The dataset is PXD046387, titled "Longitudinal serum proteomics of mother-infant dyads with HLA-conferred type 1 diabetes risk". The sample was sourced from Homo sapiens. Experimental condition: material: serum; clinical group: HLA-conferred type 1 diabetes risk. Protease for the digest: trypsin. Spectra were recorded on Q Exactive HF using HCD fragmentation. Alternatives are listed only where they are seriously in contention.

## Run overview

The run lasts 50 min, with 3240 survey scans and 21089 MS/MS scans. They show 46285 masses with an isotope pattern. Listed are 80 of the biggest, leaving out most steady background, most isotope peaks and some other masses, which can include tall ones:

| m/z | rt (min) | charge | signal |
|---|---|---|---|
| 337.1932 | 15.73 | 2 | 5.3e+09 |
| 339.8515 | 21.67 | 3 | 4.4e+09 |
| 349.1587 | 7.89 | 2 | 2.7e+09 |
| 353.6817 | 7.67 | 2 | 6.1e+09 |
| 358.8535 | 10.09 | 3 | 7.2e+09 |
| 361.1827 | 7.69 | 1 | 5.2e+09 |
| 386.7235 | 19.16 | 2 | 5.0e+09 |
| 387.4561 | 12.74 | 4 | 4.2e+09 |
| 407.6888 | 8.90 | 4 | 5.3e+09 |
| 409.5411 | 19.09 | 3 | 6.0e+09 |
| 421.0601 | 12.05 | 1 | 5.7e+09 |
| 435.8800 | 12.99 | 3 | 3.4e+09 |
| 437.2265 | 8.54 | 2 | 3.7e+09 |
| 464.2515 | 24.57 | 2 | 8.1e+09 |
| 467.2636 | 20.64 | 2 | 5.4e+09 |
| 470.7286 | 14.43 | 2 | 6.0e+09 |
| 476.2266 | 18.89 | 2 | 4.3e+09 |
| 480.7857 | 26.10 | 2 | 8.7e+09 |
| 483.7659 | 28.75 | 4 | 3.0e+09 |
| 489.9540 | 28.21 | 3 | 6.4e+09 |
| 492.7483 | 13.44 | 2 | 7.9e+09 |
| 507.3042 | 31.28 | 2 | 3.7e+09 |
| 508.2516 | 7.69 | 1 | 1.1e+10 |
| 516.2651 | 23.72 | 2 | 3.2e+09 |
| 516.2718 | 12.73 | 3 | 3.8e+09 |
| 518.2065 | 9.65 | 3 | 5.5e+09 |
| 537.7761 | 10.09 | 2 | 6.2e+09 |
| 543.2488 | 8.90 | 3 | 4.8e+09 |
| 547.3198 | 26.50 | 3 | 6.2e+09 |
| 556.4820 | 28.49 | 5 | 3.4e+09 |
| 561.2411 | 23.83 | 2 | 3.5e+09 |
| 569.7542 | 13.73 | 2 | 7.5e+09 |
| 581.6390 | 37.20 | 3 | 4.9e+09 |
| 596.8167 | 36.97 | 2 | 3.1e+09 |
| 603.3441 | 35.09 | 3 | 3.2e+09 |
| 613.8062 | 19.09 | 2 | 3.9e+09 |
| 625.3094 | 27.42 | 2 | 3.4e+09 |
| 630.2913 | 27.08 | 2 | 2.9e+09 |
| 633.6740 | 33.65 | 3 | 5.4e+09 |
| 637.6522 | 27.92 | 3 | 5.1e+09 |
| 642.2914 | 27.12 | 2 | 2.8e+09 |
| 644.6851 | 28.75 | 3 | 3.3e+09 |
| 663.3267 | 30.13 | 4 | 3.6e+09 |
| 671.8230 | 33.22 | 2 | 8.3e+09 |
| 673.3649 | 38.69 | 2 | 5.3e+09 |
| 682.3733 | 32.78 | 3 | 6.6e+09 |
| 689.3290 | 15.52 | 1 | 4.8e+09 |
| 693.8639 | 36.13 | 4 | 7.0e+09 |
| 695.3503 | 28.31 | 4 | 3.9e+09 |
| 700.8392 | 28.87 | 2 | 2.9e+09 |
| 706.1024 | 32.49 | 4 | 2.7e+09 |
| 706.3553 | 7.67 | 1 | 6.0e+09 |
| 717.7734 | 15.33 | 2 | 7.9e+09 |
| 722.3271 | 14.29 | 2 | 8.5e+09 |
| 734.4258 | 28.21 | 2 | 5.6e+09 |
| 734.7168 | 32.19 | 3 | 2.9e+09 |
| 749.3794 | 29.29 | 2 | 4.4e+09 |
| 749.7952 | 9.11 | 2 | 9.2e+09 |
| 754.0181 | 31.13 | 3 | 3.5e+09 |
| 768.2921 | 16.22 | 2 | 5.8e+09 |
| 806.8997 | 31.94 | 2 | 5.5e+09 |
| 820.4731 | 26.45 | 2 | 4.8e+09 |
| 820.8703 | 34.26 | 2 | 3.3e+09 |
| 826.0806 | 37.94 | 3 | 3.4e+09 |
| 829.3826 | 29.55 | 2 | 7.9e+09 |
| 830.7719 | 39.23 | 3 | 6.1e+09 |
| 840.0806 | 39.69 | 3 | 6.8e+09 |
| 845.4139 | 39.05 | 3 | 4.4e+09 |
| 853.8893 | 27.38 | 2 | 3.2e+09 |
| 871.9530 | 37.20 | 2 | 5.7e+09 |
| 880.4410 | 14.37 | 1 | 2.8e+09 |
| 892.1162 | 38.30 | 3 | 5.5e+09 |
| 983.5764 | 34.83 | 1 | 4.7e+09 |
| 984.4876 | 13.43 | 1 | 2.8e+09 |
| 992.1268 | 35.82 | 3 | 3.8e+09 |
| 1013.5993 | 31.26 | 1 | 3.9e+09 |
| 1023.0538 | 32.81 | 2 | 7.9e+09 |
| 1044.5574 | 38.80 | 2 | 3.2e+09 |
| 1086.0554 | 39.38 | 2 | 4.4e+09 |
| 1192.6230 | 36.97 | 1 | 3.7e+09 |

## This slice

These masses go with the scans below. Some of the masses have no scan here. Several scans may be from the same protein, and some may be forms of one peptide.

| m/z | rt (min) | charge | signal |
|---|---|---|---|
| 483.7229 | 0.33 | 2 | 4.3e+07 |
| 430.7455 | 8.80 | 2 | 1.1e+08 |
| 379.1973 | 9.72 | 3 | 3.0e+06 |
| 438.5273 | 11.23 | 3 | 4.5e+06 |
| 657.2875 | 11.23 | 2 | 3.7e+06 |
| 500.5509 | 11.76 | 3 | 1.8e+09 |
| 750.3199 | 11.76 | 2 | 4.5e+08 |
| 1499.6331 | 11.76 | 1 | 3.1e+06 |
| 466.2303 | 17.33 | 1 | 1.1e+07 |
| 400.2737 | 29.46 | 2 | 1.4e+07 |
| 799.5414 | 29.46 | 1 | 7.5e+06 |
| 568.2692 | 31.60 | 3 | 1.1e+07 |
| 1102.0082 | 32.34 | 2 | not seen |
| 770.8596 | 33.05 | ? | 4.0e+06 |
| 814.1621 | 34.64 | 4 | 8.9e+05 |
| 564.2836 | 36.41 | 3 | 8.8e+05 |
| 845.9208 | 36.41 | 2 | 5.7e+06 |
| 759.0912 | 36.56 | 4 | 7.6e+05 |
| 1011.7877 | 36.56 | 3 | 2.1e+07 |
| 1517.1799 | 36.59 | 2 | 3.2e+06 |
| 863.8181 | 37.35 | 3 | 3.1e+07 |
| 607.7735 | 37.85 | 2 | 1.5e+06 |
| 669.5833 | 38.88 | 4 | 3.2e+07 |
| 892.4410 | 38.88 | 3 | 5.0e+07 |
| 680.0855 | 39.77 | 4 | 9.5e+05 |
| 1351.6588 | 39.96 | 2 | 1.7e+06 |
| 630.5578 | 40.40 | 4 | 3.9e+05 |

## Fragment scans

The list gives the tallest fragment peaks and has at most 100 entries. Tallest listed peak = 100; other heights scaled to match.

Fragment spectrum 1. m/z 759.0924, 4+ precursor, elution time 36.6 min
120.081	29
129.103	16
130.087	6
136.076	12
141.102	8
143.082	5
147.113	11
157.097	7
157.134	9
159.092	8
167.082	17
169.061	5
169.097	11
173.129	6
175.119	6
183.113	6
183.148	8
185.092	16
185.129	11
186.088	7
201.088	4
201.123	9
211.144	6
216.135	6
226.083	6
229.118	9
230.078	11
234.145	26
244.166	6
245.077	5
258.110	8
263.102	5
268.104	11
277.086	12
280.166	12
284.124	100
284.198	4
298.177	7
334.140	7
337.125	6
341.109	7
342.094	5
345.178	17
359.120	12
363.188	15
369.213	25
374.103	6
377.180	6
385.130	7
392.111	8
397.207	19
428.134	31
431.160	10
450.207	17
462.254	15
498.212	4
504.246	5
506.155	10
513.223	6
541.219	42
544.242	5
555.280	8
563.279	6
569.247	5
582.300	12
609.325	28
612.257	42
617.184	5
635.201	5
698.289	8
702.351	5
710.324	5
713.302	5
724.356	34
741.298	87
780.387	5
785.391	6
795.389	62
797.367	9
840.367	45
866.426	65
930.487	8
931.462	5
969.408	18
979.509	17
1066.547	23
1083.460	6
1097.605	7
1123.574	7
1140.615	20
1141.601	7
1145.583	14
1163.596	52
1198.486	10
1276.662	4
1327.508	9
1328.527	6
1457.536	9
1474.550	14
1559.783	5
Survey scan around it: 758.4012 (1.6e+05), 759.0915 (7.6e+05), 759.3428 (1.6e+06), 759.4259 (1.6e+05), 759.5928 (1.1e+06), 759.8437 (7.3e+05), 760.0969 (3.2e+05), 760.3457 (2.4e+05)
Ion assignments:
mz,ion
147.11,y1 +K
234.15,y2 +S
363.19,y3 +E
462.25,y4 +V
609.33,y5 +F
724.36,y6 +D
795.39,y7 +A
866.43,y8 +A
979.51,y9 +L
1066.55,y10 +S
1163.60,y11 +P
582.30,y11²⁺
1559.78,y15
268.10,b2 +[Carbamyl]-SH
428.13,b3 +C[Carbamidomethyl]
541.22,b4 +I
612.26,b5 +A
741.30,b6 +E
840.37,b7 +V
969.41,b8 +E
1083.46,b9 +N
1198.49,b10 +D
1474.55,b12 +EM[Oxidation]
129.10,y1-H2O
130.09,y1-NH3
216.14,y2-H2O
345.18,y3-H2O
1145.58,y11-H2O
1457.54,b12-NH3
513.22,a4
713.30,a6
141.10,PA-CO internal
143.08,AA internal
157.10,PS-CO internal
157.13,IA-CO internal
167.08,PS-H2O internal
169.10,PA internal
173.13,SL-CO internal
183.11,SL-H2O internal
183.15,LP-CO internal
185.09,PS internal
185.13,IA internal
201.09,AE internal
201.12,SL internal
211.14,LP internal
229.12,EV internal
230.08,ND internal
245.08,DE internal
258.11,AAD internal
263.10,DF internal
277.09,EM[Oxidation] internal
280.17,LPS-H2O internal
284.12,PAD internal
298.18,LPS internal
334.14,ADF internal
341.11,END-H2O internal
359.12,END internal
369.21,PSLA internal
374.10,DEM[Oxidation]-H2O internal
392.11,DEM[Oxidation] internal
397.21,PADL internal
431.16,M[Oxidation]PAD internal
506.16,NDEM[Oxidation] internal
555.28,PSLAAD internal
120.08,immonium F
Peptide: [Carbamyl]-SHC[Carbamidomethyl]IAEVENDEM[Oxidation]PADLPSLAADFVESK
Probability correct: 0.85
Lower-ranked matches: something unlisted - 0.15

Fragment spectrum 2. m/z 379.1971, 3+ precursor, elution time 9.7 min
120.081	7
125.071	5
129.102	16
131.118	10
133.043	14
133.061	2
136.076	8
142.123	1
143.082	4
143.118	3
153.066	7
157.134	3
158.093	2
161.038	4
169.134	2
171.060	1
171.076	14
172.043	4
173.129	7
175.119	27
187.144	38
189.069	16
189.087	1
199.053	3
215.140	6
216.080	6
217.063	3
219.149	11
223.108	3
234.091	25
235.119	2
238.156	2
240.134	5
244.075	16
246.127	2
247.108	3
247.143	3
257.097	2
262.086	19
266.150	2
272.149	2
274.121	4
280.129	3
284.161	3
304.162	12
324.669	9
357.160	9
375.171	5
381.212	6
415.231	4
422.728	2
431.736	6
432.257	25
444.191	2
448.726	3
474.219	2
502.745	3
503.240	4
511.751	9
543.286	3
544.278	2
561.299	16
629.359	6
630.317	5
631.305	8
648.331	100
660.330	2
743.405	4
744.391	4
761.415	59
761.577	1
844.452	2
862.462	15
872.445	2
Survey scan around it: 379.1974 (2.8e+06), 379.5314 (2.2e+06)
Ion assignments:
mz,ion
175.12,y1 +R
304.16,y2 +E
432.26,y3 +K
561.30,y4 +E
648.33,y5 +S
324.67,y5²⁺
761.42,y6 +L
381.21,y6²⁺
862.46,y7 +T
431.74,y7²⁺
511.75,y8²⁺ +C[Carbamidomethyl]
274.12,b2 +IC[Carbamidomethyl]
375.17,b3 +T
158.09,y1-NH3
415.23,y3-NH3
543.29,y4-H2O
544.28,y4-NH3
272.15,y4-H2O²⁺
630.32,y5-H2O
631.31,y5-NH3
743.41,y6-H2O
744.39,y6-NH3
844.45,y7-H2O
422.73,y7-H2O²⁺
502.75,y8-H2O²⁺
503.24,y8-NH3²⁺
357.16,b3-H2O
246.13,a2
187.14,TL-CO internal
215.14,TL internal
234.09,C[Carbamidomethyl]T-CO internal
244.08,C[Carbamidomethyl]T-H2O internal
262.09,C[Carbamidomethyl]T internal
474.22,SEKE internal
133.04,immonium C(cam)
Peptide: IC[Carbamidomethyl]TLSEKER
Probability correct: 0.99

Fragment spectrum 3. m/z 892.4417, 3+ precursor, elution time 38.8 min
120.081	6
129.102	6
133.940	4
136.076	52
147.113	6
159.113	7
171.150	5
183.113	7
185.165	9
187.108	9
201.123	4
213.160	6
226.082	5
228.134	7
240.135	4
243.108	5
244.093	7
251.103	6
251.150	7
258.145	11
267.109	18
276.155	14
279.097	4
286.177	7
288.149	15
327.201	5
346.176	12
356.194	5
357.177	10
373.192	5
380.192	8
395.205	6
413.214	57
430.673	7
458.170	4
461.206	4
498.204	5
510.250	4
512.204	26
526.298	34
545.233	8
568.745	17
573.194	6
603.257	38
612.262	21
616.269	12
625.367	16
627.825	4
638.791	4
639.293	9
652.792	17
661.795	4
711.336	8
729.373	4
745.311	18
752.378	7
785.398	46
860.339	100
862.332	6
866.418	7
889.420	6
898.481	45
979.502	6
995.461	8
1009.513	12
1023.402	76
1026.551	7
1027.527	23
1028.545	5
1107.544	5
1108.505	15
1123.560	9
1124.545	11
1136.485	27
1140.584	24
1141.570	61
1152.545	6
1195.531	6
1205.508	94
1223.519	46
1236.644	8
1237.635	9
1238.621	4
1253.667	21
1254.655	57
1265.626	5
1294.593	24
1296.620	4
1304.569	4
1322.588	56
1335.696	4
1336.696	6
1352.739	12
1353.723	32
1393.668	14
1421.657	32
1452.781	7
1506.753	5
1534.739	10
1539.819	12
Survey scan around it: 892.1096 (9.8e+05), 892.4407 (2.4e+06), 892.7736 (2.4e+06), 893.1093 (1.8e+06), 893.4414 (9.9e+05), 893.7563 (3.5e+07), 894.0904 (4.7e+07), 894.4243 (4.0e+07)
Ion assignments:
mz,ion
147.11,y1 +K
276.16,y2 +E
413.21,y3 +H
526.30,y4 +L
625.37,y5 +V
785.40,y6 +C[Carbamidomethyl]
898.48,y7 +L
1027.53,y8 +Q[Deamidated]
1141.57,y9 +N
1254.66,y10 +L
627.83,y10²⁺
1353.72,y11 +V
1452.78,y12 +V
1539.82,y13 +S
288.15,b2 +RM
545.23,b4 +PC[Carbamidomethyl]
616.27,b5 +A
745.31,b6 +E
860.34,b7 +D
430.67,b7²⁺
1023.40,b8 +Y
512.20,b8²⁺
1136.49,b9 +L
568.75,b9²⁺
1223.52,b10 +S
612.26,b10²⁺
1322.59,b11 +V
661.80,b11²⁺
1421.66,b12 +V
711.34,b12²⁺
1534.74,b13 +L
889.42,b15²⁺ +NQ[Deamidated]
129.10,y1-H2O
258.15,y2-H2O
395.21,y3-H2O
1009.51,y8-H2O
1123.56,y9-H2O
1124.55,y9-NH3
1236.64,y10-H2O
1237.64,y10-NH3
1336.70,y11-NH3
1205.51,b10-H2O
603.26,b10-H2O²⁺
1304.57,b11-H2O
652.79,b11-H2O²⁺
1195.53,a10
1294.59,a11
1393.67,a12
1506.75,a13
159.11,SV-CO internal
183.11,LS-H2O internal
185.17,VL-CO internal
187.11,SV internal
201.12,LS internal
213.16,VL internal
228.13,LN internal
244.09,NQ[Deamidated] internal
251.10,DY-CO internal
251.15,LH internal
267.11,HE internal
279.10,DY internal
286.18,SVV internal
327.20,VLN internal
357.18,LNQ[Deamidated] internal
373.19,LC[Carbamidomethyl]V internal
380.19,LHE internal
458.17,PC[Carbamidomethyl]AE internal
510.25,C[Carbamidomethyl]VLH internal
573.19,PC[Carbamidomethyl]AED internal
136.08,immonium Y
Peptide: RMPC[Carbamidomethyl]AEDYLSVVLNQ[Deamidated]LC[Carbamidomethyl]VLHEK
Probability correct: 0.85
Lower-ranked matches: RMPC[Carbamidomethyl]AEDYLSVVLN[Deamidated]QLC[Carbamidomethyl]VLHEK - 0.10
Too few site-determining ions to place the modification firmly.

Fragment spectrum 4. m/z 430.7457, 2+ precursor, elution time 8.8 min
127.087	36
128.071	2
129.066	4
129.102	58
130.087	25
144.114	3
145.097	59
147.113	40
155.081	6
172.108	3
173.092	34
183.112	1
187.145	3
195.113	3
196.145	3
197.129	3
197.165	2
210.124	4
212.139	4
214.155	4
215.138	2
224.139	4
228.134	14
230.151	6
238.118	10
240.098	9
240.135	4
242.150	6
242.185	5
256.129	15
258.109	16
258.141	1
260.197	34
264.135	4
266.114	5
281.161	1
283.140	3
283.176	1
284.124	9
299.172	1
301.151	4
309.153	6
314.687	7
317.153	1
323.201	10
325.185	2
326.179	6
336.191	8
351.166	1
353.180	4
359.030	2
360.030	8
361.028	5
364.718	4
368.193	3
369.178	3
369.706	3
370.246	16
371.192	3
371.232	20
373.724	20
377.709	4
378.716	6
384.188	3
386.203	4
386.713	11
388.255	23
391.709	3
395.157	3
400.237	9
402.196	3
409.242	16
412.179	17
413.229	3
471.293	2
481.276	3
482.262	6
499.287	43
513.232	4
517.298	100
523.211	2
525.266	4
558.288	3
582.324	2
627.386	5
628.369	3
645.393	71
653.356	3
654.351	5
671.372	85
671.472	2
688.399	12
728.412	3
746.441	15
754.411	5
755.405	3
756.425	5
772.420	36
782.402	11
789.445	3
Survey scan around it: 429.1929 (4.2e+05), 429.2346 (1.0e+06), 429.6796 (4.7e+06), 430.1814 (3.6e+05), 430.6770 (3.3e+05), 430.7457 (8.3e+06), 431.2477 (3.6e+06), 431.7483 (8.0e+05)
Ion assignments:
mz,ion
147.11,y1 +K
260.20,y2 +L
388.26,y3 +Q
517.30,y4 +E
645.39,y5 +K
323.20,y5²⁺
746.44,y6 +T
373.72,y6²⁺
301.15,b5²⁺
129.10,y1-H2O
130.09,y1-NH3
242.19,y2-H2O
370.25,y3-H2O
371.23,y3-NH3
499.29,y4-H2O
627.39,y5-H2O
628.37,y5-NH3
314.69,y5-NH3²⁺
364.72,y6-H2O²⁺
326.18,b3-H2O
353.18,EQL-H2O internal
368.19,KEQ-H2O internal
371.19,EQL internal
386.20,KEQ internal
Peptide: [Carbamyl]-ATKEQLK
Probability correct: 0.85
Lower-ranked matches: something unlisted - 0.15

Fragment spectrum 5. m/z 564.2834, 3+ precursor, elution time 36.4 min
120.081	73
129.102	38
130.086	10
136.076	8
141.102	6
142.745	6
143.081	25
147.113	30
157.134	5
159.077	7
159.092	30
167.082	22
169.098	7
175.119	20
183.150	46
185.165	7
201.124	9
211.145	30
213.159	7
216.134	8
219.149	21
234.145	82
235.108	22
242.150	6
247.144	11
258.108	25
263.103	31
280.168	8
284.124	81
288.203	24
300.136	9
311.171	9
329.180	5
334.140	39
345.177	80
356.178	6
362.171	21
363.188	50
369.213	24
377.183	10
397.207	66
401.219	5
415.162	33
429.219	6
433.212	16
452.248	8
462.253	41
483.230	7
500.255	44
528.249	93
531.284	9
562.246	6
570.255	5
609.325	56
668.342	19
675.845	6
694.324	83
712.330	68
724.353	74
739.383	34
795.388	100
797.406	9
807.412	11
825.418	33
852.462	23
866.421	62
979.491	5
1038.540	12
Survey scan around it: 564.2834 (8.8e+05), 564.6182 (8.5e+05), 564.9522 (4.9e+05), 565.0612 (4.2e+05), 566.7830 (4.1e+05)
Against scan 1, the neutral mass is about 1342.51 Da lighter. Shared peaks include scan 1's y1, y2, y3, y4, y5, y6, y7 and y8.
Ion assignments:
mz,ion
147.11,y1 +K
234.15,y2 +S
363.19,y3 +E
462.25,y4 +V
609.33,y5 +F
724.35,y6 +D
795.39,y7 +A
866.42,y8 +A
300.14,b3 +MPA
415.16,b4 +D
528.25,b5 +L
712.33,b7 +PS
825.42,b8 +L
129.10,y1-H2O
130.09,y1-NH3
216.13,y2-H2O
345.18,y3-H2O
694.32,b7-H2O
807.41,b8-H2O
500.26,a5
141.10,PA-CO internal
143.08,AA internal
169.10,PA internal
183.15,LP-CO internal
201.12,SL internal
211.15,LP internal
219.15,FV-CO internal
235.11,DF-CO internal
247.14,FV internal
258.11,AAD internal
263.10,DF internal
284.12,PAD internal
334.14,ADF internal
362.17,DFV internal
369.21,PSLA internal
397.21,PADL internal
433.21,ADFV internal
120.08,immonium F
Peptide: MPADLPSLAADFVESK
Probability correct: 0.98

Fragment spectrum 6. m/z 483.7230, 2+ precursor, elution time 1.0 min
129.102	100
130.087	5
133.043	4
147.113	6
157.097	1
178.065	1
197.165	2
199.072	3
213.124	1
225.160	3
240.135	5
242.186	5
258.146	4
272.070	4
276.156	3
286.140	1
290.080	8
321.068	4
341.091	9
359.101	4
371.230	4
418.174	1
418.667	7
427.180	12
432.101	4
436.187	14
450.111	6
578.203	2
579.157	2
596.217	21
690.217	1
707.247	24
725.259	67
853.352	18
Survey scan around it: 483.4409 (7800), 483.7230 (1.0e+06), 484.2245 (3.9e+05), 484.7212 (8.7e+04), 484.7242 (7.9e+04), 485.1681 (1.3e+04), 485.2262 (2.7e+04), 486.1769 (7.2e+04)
Ion assignments:
mz,ion
147.11,y1 +K
276.16,y2 +E
436.19,y3 +C[Carbamidomethyl]
596.22,y4 +C[Carbamidomethyl]
725.26,y5 +E
853.35,y6 +K
427.18,y6²⁺
242.19,b2 +IK
371.23,b3 +E
129.10,y1-H2O
130.09,y1-NH3
258.15,y2-H2O
418.17,y3-H2O
578.20,y4-H2O
707.25,y5-H2O
418.67,y6-NH3²⁺
225.16,b2-NH3
272.07,EC[Carbamidomethyl]-H2O internal
290.08,EC[Carbamidomethyl] internal
321.07,C[Carbamidomethyl]C[Carbamidomethyl] internal
432.10,EC[Carbamidomethyl]C[Carbamidomethyl]-H2O internal
450.11,EC[Carbamidomethyl]C[Carbamidomethyl] internal
579.16,EC[Carbamidomethyl]C[Carbamidomethyl]E internal
133.04,immonium C(cam)
Peptide: IKEC[Carbamidomethyl]C[Carbamidomethyl]EK
Probability correct: 0.50
Lower-ranked matches: LKEC[Carbamidomethyl]C[Carbamidomethyl]EK - 0.50
The sequence fits with Ile and with Leu.

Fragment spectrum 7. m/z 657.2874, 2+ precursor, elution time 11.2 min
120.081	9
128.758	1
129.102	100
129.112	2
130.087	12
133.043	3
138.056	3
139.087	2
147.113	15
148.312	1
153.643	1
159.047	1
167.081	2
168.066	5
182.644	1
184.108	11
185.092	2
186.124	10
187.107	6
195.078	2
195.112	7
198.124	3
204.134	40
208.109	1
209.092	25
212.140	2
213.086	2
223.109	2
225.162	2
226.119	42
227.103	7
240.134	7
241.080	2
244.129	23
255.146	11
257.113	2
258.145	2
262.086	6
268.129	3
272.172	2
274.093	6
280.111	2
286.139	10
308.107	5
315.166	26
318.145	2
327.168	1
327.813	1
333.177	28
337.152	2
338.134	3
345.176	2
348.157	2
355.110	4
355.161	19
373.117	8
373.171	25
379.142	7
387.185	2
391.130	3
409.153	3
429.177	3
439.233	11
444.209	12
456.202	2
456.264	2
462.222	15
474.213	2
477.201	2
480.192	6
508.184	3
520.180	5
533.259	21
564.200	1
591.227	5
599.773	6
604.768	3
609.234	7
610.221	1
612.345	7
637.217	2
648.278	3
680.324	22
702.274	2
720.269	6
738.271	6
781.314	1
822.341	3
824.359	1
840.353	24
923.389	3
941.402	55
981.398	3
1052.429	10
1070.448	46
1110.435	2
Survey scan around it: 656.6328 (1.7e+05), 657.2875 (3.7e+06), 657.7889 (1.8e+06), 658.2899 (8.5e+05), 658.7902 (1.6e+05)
Ion assignments:
mz,ion
147.11,y1 +K
204.13,y2 +G
333.18,y3 +E
462.22,y4 +E
533.26,y5 +A
680.32,y6 +F
840.35,y7 +C[Carbamidomethyl]
941.40,y8 +T
1070.45,y9 +E
599.77,y10²⁺ +K
244.13,b2 +DK
373.17,b3 +E
474.21,b4 +T
781.31,b6 +C[Carbamidomethyl]F
981.40,b8 +AE
1110.44,b9 +E
129.10,y1-H2O
130.09,y1-NH3
186.12,y2-H2O
187.11,y2-NH3
315.17,y3-H2O
444.21,y4-H2O
822.34,y7-H2O
923.39,y8-H2O
1052.43,y9-H2O
226.12,b2-H2O
227.10,b2-NH3
355.16,b3-H2O
345.18,a3
648.28,parent-H2O²⁺
240.13,KE-H2O internal
258.15,KE internal
262.09,TC[Carbamidomethyl] internal
280.11,C[Carbamidomethyl]F-CO internal
308.11,C[Carbamidomethyl]F internal
348.16,FAE internal
373.12,ETC[Carbamidomethyl]-H2O internal
379.14,C[Carbamidomethyl]FA internal
391.13,ETC[Carbamidomethyl] internal
409.15,TC[Carbamidomethyl]F internal
477.20,FAEE internal
480.19,TC[Carbamidomethyl]FA internal
508.18,C[Carbamidomethyl]FAE internal
120.08,immonium F
133.04,immonium C(cam)
Peptide: DKETC[Carbamidomethyl]FAEEGK
Probability correct: 0.99

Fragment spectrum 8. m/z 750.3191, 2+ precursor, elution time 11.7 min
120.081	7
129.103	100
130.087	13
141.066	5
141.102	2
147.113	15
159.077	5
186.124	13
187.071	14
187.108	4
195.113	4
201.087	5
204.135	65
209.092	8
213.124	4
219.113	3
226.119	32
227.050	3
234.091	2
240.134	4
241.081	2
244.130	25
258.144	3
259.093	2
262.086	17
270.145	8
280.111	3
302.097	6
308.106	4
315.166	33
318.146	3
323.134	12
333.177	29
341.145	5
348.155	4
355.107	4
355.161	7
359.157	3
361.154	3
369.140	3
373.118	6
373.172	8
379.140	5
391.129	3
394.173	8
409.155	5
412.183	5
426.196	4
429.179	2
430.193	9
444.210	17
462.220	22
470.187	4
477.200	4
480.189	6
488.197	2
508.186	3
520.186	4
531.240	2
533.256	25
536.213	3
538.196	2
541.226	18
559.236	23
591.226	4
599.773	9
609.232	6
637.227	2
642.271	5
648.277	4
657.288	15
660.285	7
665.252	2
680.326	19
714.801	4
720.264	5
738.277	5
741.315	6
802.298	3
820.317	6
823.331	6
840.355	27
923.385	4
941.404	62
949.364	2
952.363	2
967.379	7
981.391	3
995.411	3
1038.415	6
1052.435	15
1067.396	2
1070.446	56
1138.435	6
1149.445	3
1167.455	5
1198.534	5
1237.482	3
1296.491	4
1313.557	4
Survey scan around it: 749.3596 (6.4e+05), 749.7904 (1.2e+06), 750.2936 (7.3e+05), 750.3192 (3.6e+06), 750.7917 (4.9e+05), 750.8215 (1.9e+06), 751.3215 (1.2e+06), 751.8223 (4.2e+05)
Against scan 7, the neutral mass is about 186.06 Da heavier. Shared peaks include scan 7's y3, y4, y5, y6, y7, y8, y9 and y10²⁺. Shifted by that mass: scan 7's b2 to 430.19 (b4 here), b3 to 559.24 (b5 here), b4 to 660.29 (b6 here), b6 to 967.38 (b8 here), b8 to 1167.46 (b10 here).
Ion assignments:
mz,ion
147.11,y1 +K
204.14,y2 +G
333.18,y3 +E
462.22,y4 +E
533.26,y5 +A
680.33,y6 +F
840.36,y7 +C[Carbamidomethyl]
941.40,y8 +T
1070.45,y9 +E
1198.53,y10 +K
599.77,y10²⁺
1313.56,y11 +D
657.29,y11²⁺
714.80,y12²⁺ +D
187.07,b2 +AD
302.10,b3 +D
430.19,b4 +K
559.24,b5 +E
660.29,b6 +T
820.32,b7 +C[Carbamidomethyl]
967.38,b8 +F
1038.42,b9 +A
1167.46,b10 +E
1296.49,b11 +E
129.10,y1-H2O
130.09,y1-NH3
186.12,y2-H2O
187.11,y2-NH3
315.17,y3-H2O
444.21,y4-H2O
823.33,y7-NH3
923.39,y8-H2O
1052.44,y9-H2O
648.28,y11-H2O²⁺
412.18,b4-H2O
541.23,b5-H2O
642.27,b6-H2O
802.30,b7-H2O
949.36,b8-H2O
1149.45,b10-H2O
159.08,a2
531.24,a5
741.32,parent-H2O²⁺
201.09,AE internal
219.11,FA internal
234.09,TC[Carbamidomethyl]-CO internal
240.13,KE-H2O internal
241.08,EE-H2O internal
244.13,DK internal
258.14,KE internal
259.09,EE internal
262.09,TC[Carbamidomethyl] internal
280.11,C[Carbamidomethyl]F-CO internal
308.11,C[Carbamidomethyl]F internal
348.16,FAE internal
355.16,DKE-H2O internal
359.16,DDK internal
373.12,ETC[Carbamidomethyl]-H2O internal
373.17,DKE internal
391.13,ETC[Carbamidomethyl] internal
409.16,TC[Carbamidomethyl]F internal
477.20,FAEE internal
480.19,TC[Carbamidomethyl]FA internal
488.20,DDKE internal
508.19,C[Carbamidomethyl]FAE internal
538.20,ETC[Carbamidomethyl]F internal
120.08,immonium F
Peptide: ADDKETC[Carbamidomethyl]FAEEGK
Probability correct: 0.99

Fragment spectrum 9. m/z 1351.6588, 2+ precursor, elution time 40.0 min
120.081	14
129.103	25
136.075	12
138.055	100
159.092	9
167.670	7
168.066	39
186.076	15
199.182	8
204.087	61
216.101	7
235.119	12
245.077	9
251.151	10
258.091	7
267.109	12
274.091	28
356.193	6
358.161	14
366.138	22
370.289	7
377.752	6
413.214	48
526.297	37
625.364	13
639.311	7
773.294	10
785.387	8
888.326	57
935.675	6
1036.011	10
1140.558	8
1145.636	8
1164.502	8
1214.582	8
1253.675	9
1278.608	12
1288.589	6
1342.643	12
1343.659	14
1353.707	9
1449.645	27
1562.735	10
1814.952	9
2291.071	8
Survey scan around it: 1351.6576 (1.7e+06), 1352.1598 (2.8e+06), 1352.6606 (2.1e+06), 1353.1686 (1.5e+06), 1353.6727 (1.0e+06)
Ion assignments:
mz,ion
413.21,y3 +HEK
526.30,y4 +L
625.36,y5 +V
785.39,y6 +C[Carbamidomethyl]
1253.68,y10
1814.95,y15
773.29,b6
888.33,b7 +D
1164.50,b9 +YL
1449.65,b12 +SVV
1562.74,b13 +L
1278.61,b21²⁺
129.10,y1-H2O
1342.64,parent-H2O²⁺
356.19,LNQ internal
136.08,immonium Y
Peptide: [Formyl]-RMPC[Carbamidomethyl]AEDYLSVVLNQLC[Carbamidomethyl]VLHEK
Probability correct: 0.35
Lower-ranked matches: something unlisted - 0.65

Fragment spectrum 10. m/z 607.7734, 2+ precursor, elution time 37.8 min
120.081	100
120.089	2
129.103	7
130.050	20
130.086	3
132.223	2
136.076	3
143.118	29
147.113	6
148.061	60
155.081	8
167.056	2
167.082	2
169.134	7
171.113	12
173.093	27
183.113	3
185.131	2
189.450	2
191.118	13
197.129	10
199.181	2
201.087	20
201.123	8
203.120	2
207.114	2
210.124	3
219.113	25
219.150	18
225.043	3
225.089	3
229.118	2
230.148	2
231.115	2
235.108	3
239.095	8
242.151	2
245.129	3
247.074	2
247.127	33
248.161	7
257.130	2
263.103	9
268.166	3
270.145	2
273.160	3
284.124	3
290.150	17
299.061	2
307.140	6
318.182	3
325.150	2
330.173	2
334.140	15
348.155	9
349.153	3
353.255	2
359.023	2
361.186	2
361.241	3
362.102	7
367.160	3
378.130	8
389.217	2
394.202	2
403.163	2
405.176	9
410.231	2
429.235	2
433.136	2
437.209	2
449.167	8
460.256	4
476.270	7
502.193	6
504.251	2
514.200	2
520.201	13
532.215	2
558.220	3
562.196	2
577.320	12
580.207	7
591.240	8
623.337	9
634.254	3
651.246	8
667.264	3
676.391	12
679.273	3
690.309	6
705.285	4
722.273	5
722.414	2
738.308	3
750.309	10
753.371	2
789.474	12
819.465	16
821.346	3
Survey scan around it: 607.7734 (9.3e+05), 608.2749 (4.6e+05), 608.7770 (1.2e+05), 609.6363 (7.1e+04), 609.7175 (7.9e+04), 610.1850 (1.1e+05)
Ion assignments:
mz,ion
148.06,y1 +E
247.13,y2 +V
394.20,y3 +F
171.11,b2 +AV
532.22,b5 +MDD
679.27,b6 +F
750.31,b7 +A
821.35,b8 +A
130.05,y1-H2O
229.12,y2-H2O
514.20,b5-H2O
143.12,a2
290.15,FAA internal
318.18,AFV internal
334.14,DFA internal
362.10,MDD internal
378.13,DDF internal
389.22,AAFV internal
405.18,DFAA internal
449.17,DDFA internal
120.08,immonium F
Peptide: AVMDDFAAFVE
Probability correct: 0.99

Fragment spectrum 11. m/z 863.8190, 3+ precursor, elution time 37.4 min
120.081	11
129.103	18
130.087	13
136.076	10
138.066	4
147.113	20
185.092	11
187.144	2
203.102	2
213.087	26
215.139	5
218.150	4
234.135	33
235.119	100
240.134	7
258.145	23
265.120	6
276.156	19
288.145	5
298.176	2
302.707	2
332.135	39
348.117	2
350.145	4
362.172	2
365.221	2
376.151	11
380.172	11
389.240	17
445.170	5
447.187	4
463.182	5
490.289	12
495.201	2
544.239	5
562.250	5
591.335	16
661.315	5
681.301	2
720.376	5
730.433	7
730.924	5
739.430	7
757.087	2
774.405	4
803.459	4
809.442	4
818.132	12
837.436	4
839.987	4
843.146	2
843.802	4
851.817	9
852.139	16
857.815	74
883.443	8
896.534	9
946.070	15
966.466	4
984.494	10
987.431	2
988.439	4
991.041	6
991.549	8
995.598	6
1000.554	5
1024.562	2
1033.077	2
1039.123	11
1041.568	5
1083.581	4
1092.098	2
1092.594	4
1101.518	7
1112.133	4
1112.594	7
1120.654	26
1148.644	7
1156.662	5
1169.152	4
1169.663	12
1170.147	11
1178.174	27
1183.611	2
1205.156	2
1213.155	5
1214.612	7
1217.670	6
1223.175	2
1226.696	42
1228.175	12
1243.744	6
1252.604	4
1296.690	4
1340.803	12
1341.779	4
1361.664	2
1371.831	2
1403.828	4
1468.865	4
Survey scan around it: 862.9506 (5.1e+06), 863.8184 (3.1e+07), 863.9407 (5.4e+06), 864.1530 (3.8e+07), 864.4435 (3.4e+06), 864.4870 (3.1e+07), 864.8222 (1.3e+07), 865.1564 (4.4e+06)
Ion assignments:
mz,ion
147.11,y1 +K
276.16,y2 +E
389.24,y3 +L
490.29,y4 +T
591.34,y5 +T
720.38,y6 +E
883.44,y7 +Y
984.49,y8 +T
1112.59,y9 +K
1183.61,y10 +A
1296.69,y11 +L
839.99,y14²⁺ +LLR
896.53,y15²⁺ +L
946.07,y16²⁺ +V
995.60,y17²⁺ +V
1039.12,y18²⁺ +S
1120.65,y19²⁺ +Y
1178.17,y20²⁺ +D
1226.70,y21²⁺ +P
818.13,y21³⁺
235.12,b2 +HP
350.15,b3 +D
1024.56,b9
739.43,b13²⁺
129.10,y1-H2O
130.09,y1-NH3
258.15,y2-H2O
966.47,y8-H2O
1112.13,y19-NH3²⁺
1169.15,y20-H2O²⁺
1169.66,y20-NH3²⁺
1217.67,y21-H2O²⁺
332.14,b3-H2O
495.20,b4-H2O
681.30,b6-H2O
730.43,b13-H2O²⁺
730.92,b13-NH3²⁺
991.04,b17-H2O²⁺
991.55,b17-NH3²⁺
1041.57,b18-H2O²⁺
1092.10,b19-H2O²⁺
1092.59,b19-NH3²⁺
1148.64,b20-H2O²⁺
1213.16,b21-H2O²⁺
857.82,parent-H2O³⁺
185.09,PD-CO internal
187.14,TL-CO internal
203.10,TT internal
213.09,PD internal
215.14,TL internal
265.12,TY internal
376.15,PDY internal
463.18,PDYS internal
562.25,PDYSV internal
661.32,PDYSVV internal
136.08,immonium Y
Peptide: HPDYSVVLLLRLAKTYETTLEK
Probability correct: 0.90

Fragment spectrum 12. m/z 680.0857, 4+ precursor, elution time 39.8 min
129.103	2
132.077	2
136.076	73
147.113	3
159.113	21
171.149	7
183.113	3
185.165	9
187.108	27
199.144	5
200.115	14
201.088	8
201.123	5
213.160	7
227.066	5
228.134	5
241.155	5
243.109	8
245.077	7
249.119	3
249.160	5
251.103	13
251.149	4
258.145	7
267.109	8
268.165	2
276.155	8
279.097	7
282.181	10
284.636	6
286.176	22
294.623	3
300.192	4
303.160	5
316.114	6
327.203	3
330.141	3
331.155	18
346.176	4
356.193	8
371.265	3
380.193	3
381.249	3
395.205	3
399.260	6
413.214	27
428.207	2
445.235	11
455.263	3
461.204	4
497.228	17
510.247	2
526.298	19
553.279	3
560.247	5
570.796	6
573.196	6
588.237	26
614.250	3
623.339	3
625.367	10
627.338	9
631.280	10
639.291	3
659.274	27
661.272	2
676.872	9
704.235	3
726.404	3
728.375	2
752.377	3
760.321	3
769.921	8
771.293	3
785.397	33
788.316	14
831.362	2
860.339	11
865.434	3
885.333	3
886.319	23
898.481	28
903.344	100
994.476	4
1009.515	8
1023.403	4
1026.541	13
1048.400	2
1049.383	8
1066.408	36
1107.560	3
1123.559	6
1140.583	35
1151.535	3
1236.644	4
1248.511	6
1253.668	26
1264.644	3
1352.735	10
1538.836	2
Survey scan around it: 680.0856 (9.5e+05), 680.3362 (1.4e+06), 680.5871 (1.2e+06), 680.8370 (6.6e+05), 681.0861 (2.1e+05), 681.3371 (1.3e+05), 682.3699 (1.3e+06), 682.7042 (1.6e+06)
Compared with scan 3, this peptide measures about 42.01 Da heavier. The peaks in common include that scan's y1, y2, y3, y4, y5, y6 and y7.
Ion assignments:
mz,ion
147.11,y1 +K
276.16,y2 +E
413.21,y3 +H
526.30,y4 +L
625.37,y5 +V
785.40,y6 +C[Carbamidomethyl]
898.48,y7 +L
1026.54,y8 +Q
1140.58,y9 +N
570.80,y9²⁺
1253.67,y10 +L
627.34,y10²⁺
1352.74,y11 +V
676.87,y11²⁺
726.40,y12²⁺ +V
1538.84,y13 +S
769.92,y13²⁺
200.12,b1 +[Carbamyl]-R
331.16,b2 +M
428.21,b3 +P
588.24,b4 +C[Carbamidomethyl]
294.62,b4²⁺
659.27,b5 +A
330.14,b5²⁺
788.32,b6 +E
903.34,b7 +D
1066.41,b8 +Y
129.10,y1-H2O
258.15,y2-H2O
395.21,y3-H2O
1009.52,y8-NH3
1123.56,y9-NH3
1236.64,y10-NH3
771.29,b6-NH3
885.33,b7-H2O
886.32,b7-NH3
1048.40,b8-H2O
1049.38,b8-NH3
1248.51,b10-H2O
303.16,a2
560.25,a4
631.28,a5
760.32,a6
159.11,SV-CO internal
171.15,VV-CO internal
183.11,LS-H2O internal
185.17,VL-CO internal
187.11,SV internal
199.14,VV internal
201.09,AE internal
201.12,LS internal
213.16,VL internal
227.07,ED-H2O internal
228.13,LN internal
243.11,NQ internal
245.08,ED internal
251.10,DY-CO internal
251.15,LH internal
267.11,HE internal
268.17,SVV-H2O internal
279.10,DY internal
282.18,LSV-H2O internal
286.18,SVV internal
300.19,LSV internal
316.11,AED internal
327.20,VLN internal
356.19,LNQ internal
380.19,LHE internal
399.26,LSVV internal
455.26,VLNQ internal
510.25,C[Carbamidomethyl]VLH internal
573.20,PC[Carbamidomethyl]AED internal
136.08,immonium Y
Peptide: [Carbamyl]-RMPC[Carbamidomethyl]AEDYLSVVLNQLC[Carbamidomethyl]VLHEK
Probability correct: 0.90

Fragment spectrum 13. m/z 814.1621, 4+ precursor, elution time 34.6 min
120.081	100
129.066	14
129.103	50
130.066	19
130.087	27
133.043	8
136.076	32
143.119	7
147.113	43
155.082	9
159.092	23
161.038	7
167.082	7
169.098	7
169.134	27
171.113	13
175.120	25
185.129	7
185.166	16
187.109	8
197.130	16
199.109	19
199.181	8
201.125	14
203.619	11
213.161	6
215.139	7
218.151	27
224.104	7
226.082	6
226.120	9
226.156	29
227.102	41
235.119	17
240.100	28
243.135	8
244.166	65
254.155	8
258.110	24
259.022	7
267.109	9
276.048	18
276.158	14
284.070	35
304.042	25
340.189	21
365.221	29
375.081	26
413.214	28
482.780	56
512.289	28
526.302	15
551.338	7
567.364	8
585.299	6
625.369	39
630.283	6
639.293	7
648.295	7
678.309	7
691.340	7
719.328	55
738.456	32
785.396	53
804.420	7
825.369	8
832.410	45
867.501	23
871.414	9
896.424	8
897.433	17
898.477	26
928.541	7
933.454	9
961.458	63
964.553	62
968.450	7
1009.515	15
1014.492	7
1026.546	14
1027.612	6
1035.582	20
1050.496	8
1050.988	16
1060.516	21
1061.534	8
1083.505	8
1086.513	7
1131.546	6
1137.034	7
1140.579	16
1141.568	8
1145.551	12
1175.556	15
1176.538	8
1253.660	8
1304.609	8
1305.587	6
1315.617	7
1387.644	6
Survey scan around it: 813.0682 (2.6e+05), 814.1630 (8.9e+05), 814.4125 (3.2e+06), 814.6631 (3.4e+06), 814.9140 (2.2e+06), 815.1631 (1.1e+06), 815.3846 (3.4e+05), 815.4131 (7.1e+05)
Ion assignments:
mz,ion
147.11,y1 +K
276.16,y2 +E
413.21,y3 +H
526.30,y4 +L
625.37,y5 +V
785.40,y6 +C[Carbamidomethyl]
898.48,y7 +L
1026.55,y8 +Q
1140.58,y9 +N
1253.66,y10 +L
1145.55,y19²⁺
897.43,y22³⁺ +RM[Oxidation]P
235.12,b2 +HP
129.10,y1-H2O
130.09,y1-NH3
130.07,y2-NH3²⁺
1009.52,y8-NH3
1137.03,y19-NH3²⁺
1176.54,b10-H2O
1305.59,b11-H2O
133.04,immonium C(cam)
136.08,immonium Y
Peptide: HPEAKRM[Oxidation]PC[Carbamidomethyl]AEDYLSVVLNQLC[Carbamidomethyl]VLHEK as its M+1 isotope
Probability correct: 0.85
Lower-ranked matches: something unlisted - 0.15

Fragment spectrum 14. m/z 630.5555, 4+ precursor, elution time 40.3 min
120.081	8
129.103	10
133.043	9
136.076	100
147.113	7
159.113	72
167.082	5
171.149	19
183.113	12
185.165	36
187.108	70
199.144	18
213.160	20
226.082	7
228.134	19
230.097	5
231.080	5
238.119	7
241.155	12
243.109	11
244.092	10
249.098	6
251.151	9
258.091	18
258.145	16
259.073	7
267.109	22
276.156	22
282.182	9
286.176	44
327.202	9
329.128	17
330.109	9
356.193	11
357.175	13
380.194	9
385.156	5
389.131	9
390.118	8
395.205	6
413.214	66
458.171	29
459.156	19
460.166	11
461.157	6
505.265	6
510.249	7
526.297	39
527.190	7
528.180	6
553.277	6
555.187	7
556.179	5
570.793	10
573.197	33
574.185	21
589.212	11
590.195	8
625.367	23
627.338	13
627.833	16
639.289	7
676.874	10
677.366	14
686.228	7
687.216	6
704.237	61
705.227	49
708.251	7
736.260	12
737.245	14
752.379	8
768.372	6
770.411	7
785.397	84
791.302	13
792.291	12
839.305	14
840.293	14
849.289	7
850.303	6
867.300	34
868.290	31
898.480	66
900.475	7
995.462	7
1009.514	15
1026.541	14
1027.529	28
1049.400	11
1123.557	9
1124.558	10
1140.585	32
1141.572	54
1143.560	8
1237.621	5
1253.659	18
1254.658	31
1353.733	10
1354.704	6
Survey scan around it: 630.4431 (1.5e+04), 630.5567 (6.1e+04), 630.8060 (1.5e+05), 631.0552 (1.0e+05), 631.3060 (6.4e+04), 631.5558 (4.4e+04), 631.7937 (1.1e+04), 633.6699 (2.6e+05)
Against scan 3, the neutral mass is about 156.11 Da lighter. Recurring here: that scan's y3, y4, y5, y6, y7, y9, y10 and y10²⁺. Shifted by that mass: scan 3's b4 to 389.13 (b3 here), b5 to 460.17 (b4 here), b6 to 589.21 (b5 here), b7 to 704.24 (b6 here), b8 to 867.30 (b7 here).
Ion assignments:
mz,ion
147.11,y1 +K
276.16,y2 +E
413.21,y3 +H
526.30,y4 +L
625.37,y5 +V
785.40,y6 +C[Carbamidomethyl]
898.48,y7 +L
1026.54,y8 +Q
1141.57,y9 +N[Deamidated]
1254.66,y10 +L
627.83,y10²⁺
677.37,y11²⁺ +V
770.41,y13²⁺ +SV
389.13,b3 +MPC[Carbamidomethyl]
460.17,b4 +A
589.21,b5 +E
704.24,b6 +D
867.30,b7 +Y
129.10,y1-H2O
258.15,y2-H2O
395.21,y3-H2O
768.37,y6-NH3
1009.51,y8-NH3
505.27,y8-NH3²⁺
1123.56,y9-H2O
1237.62,y10-NH3
686.23,b6-H2O
849.29,b7-H2O
1049.40,b9-H2O
839.31,a7
159.11,SV-CO internal
171.15,VV-CO internal
185.17,VL-CO internal
187.11,SV internal
199.14,VV internal
213.16,VL internal
230.10,PC[Carbamidomethyl]-CO internal
244.09,N[Deamidated]Q internal
249.10,HE-H2O internal
251.15,LH internal
258.09,PC[Carbamidomethyl] internal
267.11,HE internal
286.18,SVV internal
329.13,PC[Carbamidomethyl]A internal
357.18,LN[Deamidated]Q internal
380.19,LHE internal
458.17,PC[Carbamidomethyl]AE internal
510.25,C[Carbamidomethyl]VLH internal
573.20,PC[Carbamidomethyl]AED internal
736.26,PC[Carbamidomethyl]AEDY internal
133.04,immonium C(cam)
136.08,immonium Y
1124.56,y9-H2O+i
Peptide: MPC[Carbamidomethyl]AEDYLSVVLN[Deamidated]QLC[Carbamidomethyl]VLHEK
Probability correct: 0.60
Lower-ranked matches: MPC[Carbamidomethyl]AEDYLSVVLNQ[Deamidated]LC[Carbamidomethyl]VLHEK - 0.20; something unlisted - 0.20
Too few site-determining ions to place the modification firmly.

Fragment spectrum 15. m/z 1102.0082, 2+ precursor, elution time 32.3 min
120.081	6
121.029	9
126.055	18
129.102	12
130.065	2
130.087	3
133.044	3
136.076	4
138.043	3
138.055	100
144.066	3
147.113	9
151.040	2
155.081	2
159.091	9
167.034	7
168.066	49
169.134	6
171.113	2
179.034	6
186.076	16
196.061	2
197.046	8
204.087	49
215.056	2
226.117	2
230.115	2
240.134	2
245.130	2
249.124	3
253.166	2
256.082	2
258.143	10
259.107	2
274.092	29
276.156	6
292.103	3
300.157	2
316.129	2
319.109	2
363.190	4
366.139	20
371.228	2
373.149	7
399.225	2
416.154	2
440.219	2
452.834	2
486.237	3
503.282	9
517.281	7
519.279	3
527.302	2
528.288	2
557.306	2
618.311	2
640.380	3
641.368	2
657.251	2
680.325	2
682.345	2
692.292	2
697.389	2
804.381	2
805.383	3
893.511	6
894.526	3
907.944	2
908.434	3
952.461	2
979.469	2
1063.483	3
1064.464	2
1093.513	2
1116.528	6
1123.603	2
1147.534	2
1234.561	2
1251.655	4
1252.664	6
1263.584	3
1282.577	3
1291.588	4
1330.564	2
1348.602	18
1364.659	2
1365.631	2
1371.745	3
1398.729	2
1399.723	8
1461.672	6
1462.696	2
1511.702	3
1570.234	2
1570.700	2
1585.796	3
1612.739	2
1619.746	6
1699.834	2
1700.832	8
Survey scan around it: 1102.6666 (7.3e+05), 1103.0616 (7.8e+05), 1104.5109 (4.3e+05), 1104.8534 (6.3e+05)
Ion assignments:
mz,ion
147.11,y1 +K
276.16,y2 +E
363.19,y3 +S
680.33,y6 +CTL
908.43,y8 +DI
979.47,y9 +A
1116.53,y10 +H
1263.58,y11 +F
1364.66,y12 +T
1511.70,y13 +F
1612.74,y14 +T
692.29,b6
129.10,y1-H2O
130.09,y1-NH3
258.14,y2-H2O
259.11,b2-H2O
373.15,b3-H2O
249.12,a2
120.08,immonium F
Peptide: EFNAETFTFHADICTLSEK
Probability correct: 0.90

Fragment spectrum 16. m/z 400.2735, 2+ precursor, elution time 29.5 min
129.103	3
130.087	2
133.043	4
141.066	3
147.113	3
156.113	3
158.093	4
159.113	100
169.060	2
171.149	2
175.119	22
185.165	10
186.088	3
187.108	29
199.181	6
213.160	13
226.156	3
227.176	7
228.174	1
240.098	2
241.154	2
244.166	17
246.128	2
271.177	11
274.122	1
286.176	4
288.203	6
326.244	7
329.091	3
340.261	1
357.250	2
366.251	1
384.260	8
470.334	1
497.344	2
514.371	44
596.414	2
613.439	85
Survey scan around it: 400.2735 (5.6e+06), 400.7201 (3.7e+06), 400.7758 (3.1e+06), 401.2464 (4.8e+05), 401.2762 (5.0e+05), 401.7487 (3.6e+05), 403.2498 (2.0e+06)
Ion assignments:
mz,ion
175.12,y1 +R
288.20,y2 +L
514.37,y4 +LL
613.44,y5 +V
187.11,b2 +SV
286.18,b3 +V
158.09,y1-NH3
271.18,y2-NH3
384.26,y3-NH3
497.34,y4-NH3
596.41,y5-NH3
159.11,a2
185.17,VL-CO internal
199.18,LL-CO internal
213.16,VL internal
227.18,LL internal
326.24,VLL internal
340.26,LLL internal
Peptide: SVVLLLR
Probability correct: 0.90

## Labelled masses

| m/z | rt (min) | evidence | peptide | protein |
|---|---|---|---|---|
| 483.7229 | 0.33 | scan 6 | IKEC[Carbamidomethyl]C[Carbamidomethyl]EK (I or L uncertain) | ALB (or a close relative) |
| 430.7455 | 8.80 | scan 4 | [Carbamyl]-ATKEQLK | ALB |
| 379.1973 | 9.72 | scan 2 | IC[Carbamidomethyl]TLSEKER | ALB |
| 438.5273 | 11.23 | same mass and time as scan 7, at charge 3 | DKETC[Carbamidomethyl]FAEEGK | ALB |
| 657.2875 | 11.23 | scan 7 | DKETC[Carbamidomethyl]FAEEGK | ALB |
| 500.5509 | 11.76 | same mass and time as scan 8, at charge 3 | ADDKETC[Carbamidomethyl]FAEEGK | ALB |
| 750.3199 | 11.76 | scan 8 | ADDKETC[Carbamidomethyl]FAEEGK | ALB |
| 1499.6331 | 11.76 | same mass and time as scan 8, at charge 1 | ADDKETC[Carbamidomethyl]FAEEGK | ALB |
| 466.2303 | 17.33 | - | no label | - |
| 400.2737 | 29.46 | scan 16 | SVVLLLR | ALB |
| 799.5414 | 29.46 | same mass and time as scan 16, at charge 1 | SVVLLLR | ALB |
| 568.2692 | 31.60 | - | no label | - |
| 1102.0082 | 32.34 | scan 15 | EFNAETFTFHADICTLSEK | ALB |
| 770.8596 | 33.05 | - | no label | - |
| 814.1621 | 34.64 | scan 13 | HPEAKRM[Oxidation]PC[Carbamidomethyl]AEDYLSVVLNQLC[Carbamidomethyl]VLHEK as its M+1 isotope | ALB |
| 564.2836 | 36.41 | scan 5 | MPADLPSLAADFVESK | ALB |
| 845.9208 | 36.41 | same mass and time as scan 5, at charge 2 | MPADLPSLAADFVESK | ALB |
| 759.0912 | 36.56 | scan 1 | [Carbamyl]-SHC[Carbamidomethyl]IAEVENDEM[Oxidation]PADLPSLAADFVESK | ALB |
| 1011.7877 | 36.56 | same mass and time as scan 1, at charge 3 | [Carbamyl]-SHC[Carbamidomethyl]IAEVENDEM[Oxidation]PADLPSLAADFVESK | ALB |
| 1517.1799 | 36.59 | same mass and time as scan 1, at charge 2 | [Carbamyl]-SHC[Carbamidomethyl]IAEVENDEM[Oxidation]PADLPSLAADFVESK | ALB |
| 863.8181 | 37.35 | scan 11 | HPDYSVVLLLRLAKTYETTLEK | ALB |
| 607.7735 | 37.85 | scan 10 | AVMDDFAAFVE | ALB |
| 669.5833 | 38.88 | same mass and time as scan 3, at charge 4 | RMPC[Carbamidomethyl]AEDYLSVVLNQ[Deamidated]LC[Carbamidomethyl]VLHEK (site uncertain) | ALB |
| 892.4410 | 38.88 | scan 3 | RMPC[Carbamidomethyl]AEDYLSVVLNQ[Deamidated]LC[Carbamidomethyl]VLHEK (site uncertain) | ALB |
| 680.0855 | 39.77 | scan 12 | [Carbamyl]-RMPC[Carbamidomethyl]AEDYLSVVLNQLC[Carbamidomethyl]VLHEK | ALB |
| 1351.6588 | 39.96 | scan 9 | [Formyl]-RMPC[Carbamidomethyl]AEDYLSVVLNQLC[Carbamidomethyl]VLHEK (only a guess) | ALB, if the peptide is right |
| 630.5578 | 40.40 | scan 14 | MPC[Carbamidomethyl]AEDYLSVVLN[Deamidated]QLC[Carbamidomethyl]VLHEK (uncertain) | ALB, if the peptide is right |

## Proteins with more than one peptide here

- Scans 1, 2, 3, 4, 5, 6, 7, 8, 10, 11, 12, 13, 15 and 16: 13 peptides of Albumin (ALB, P02768). These scans cover residues 299-305, 311-337, 362-383, 464-490, 525-545, 563-580 and 585-597 of its 609 residues. 1 of the peptides could also come from a close relative. Scans 9 and 14 may belong here too.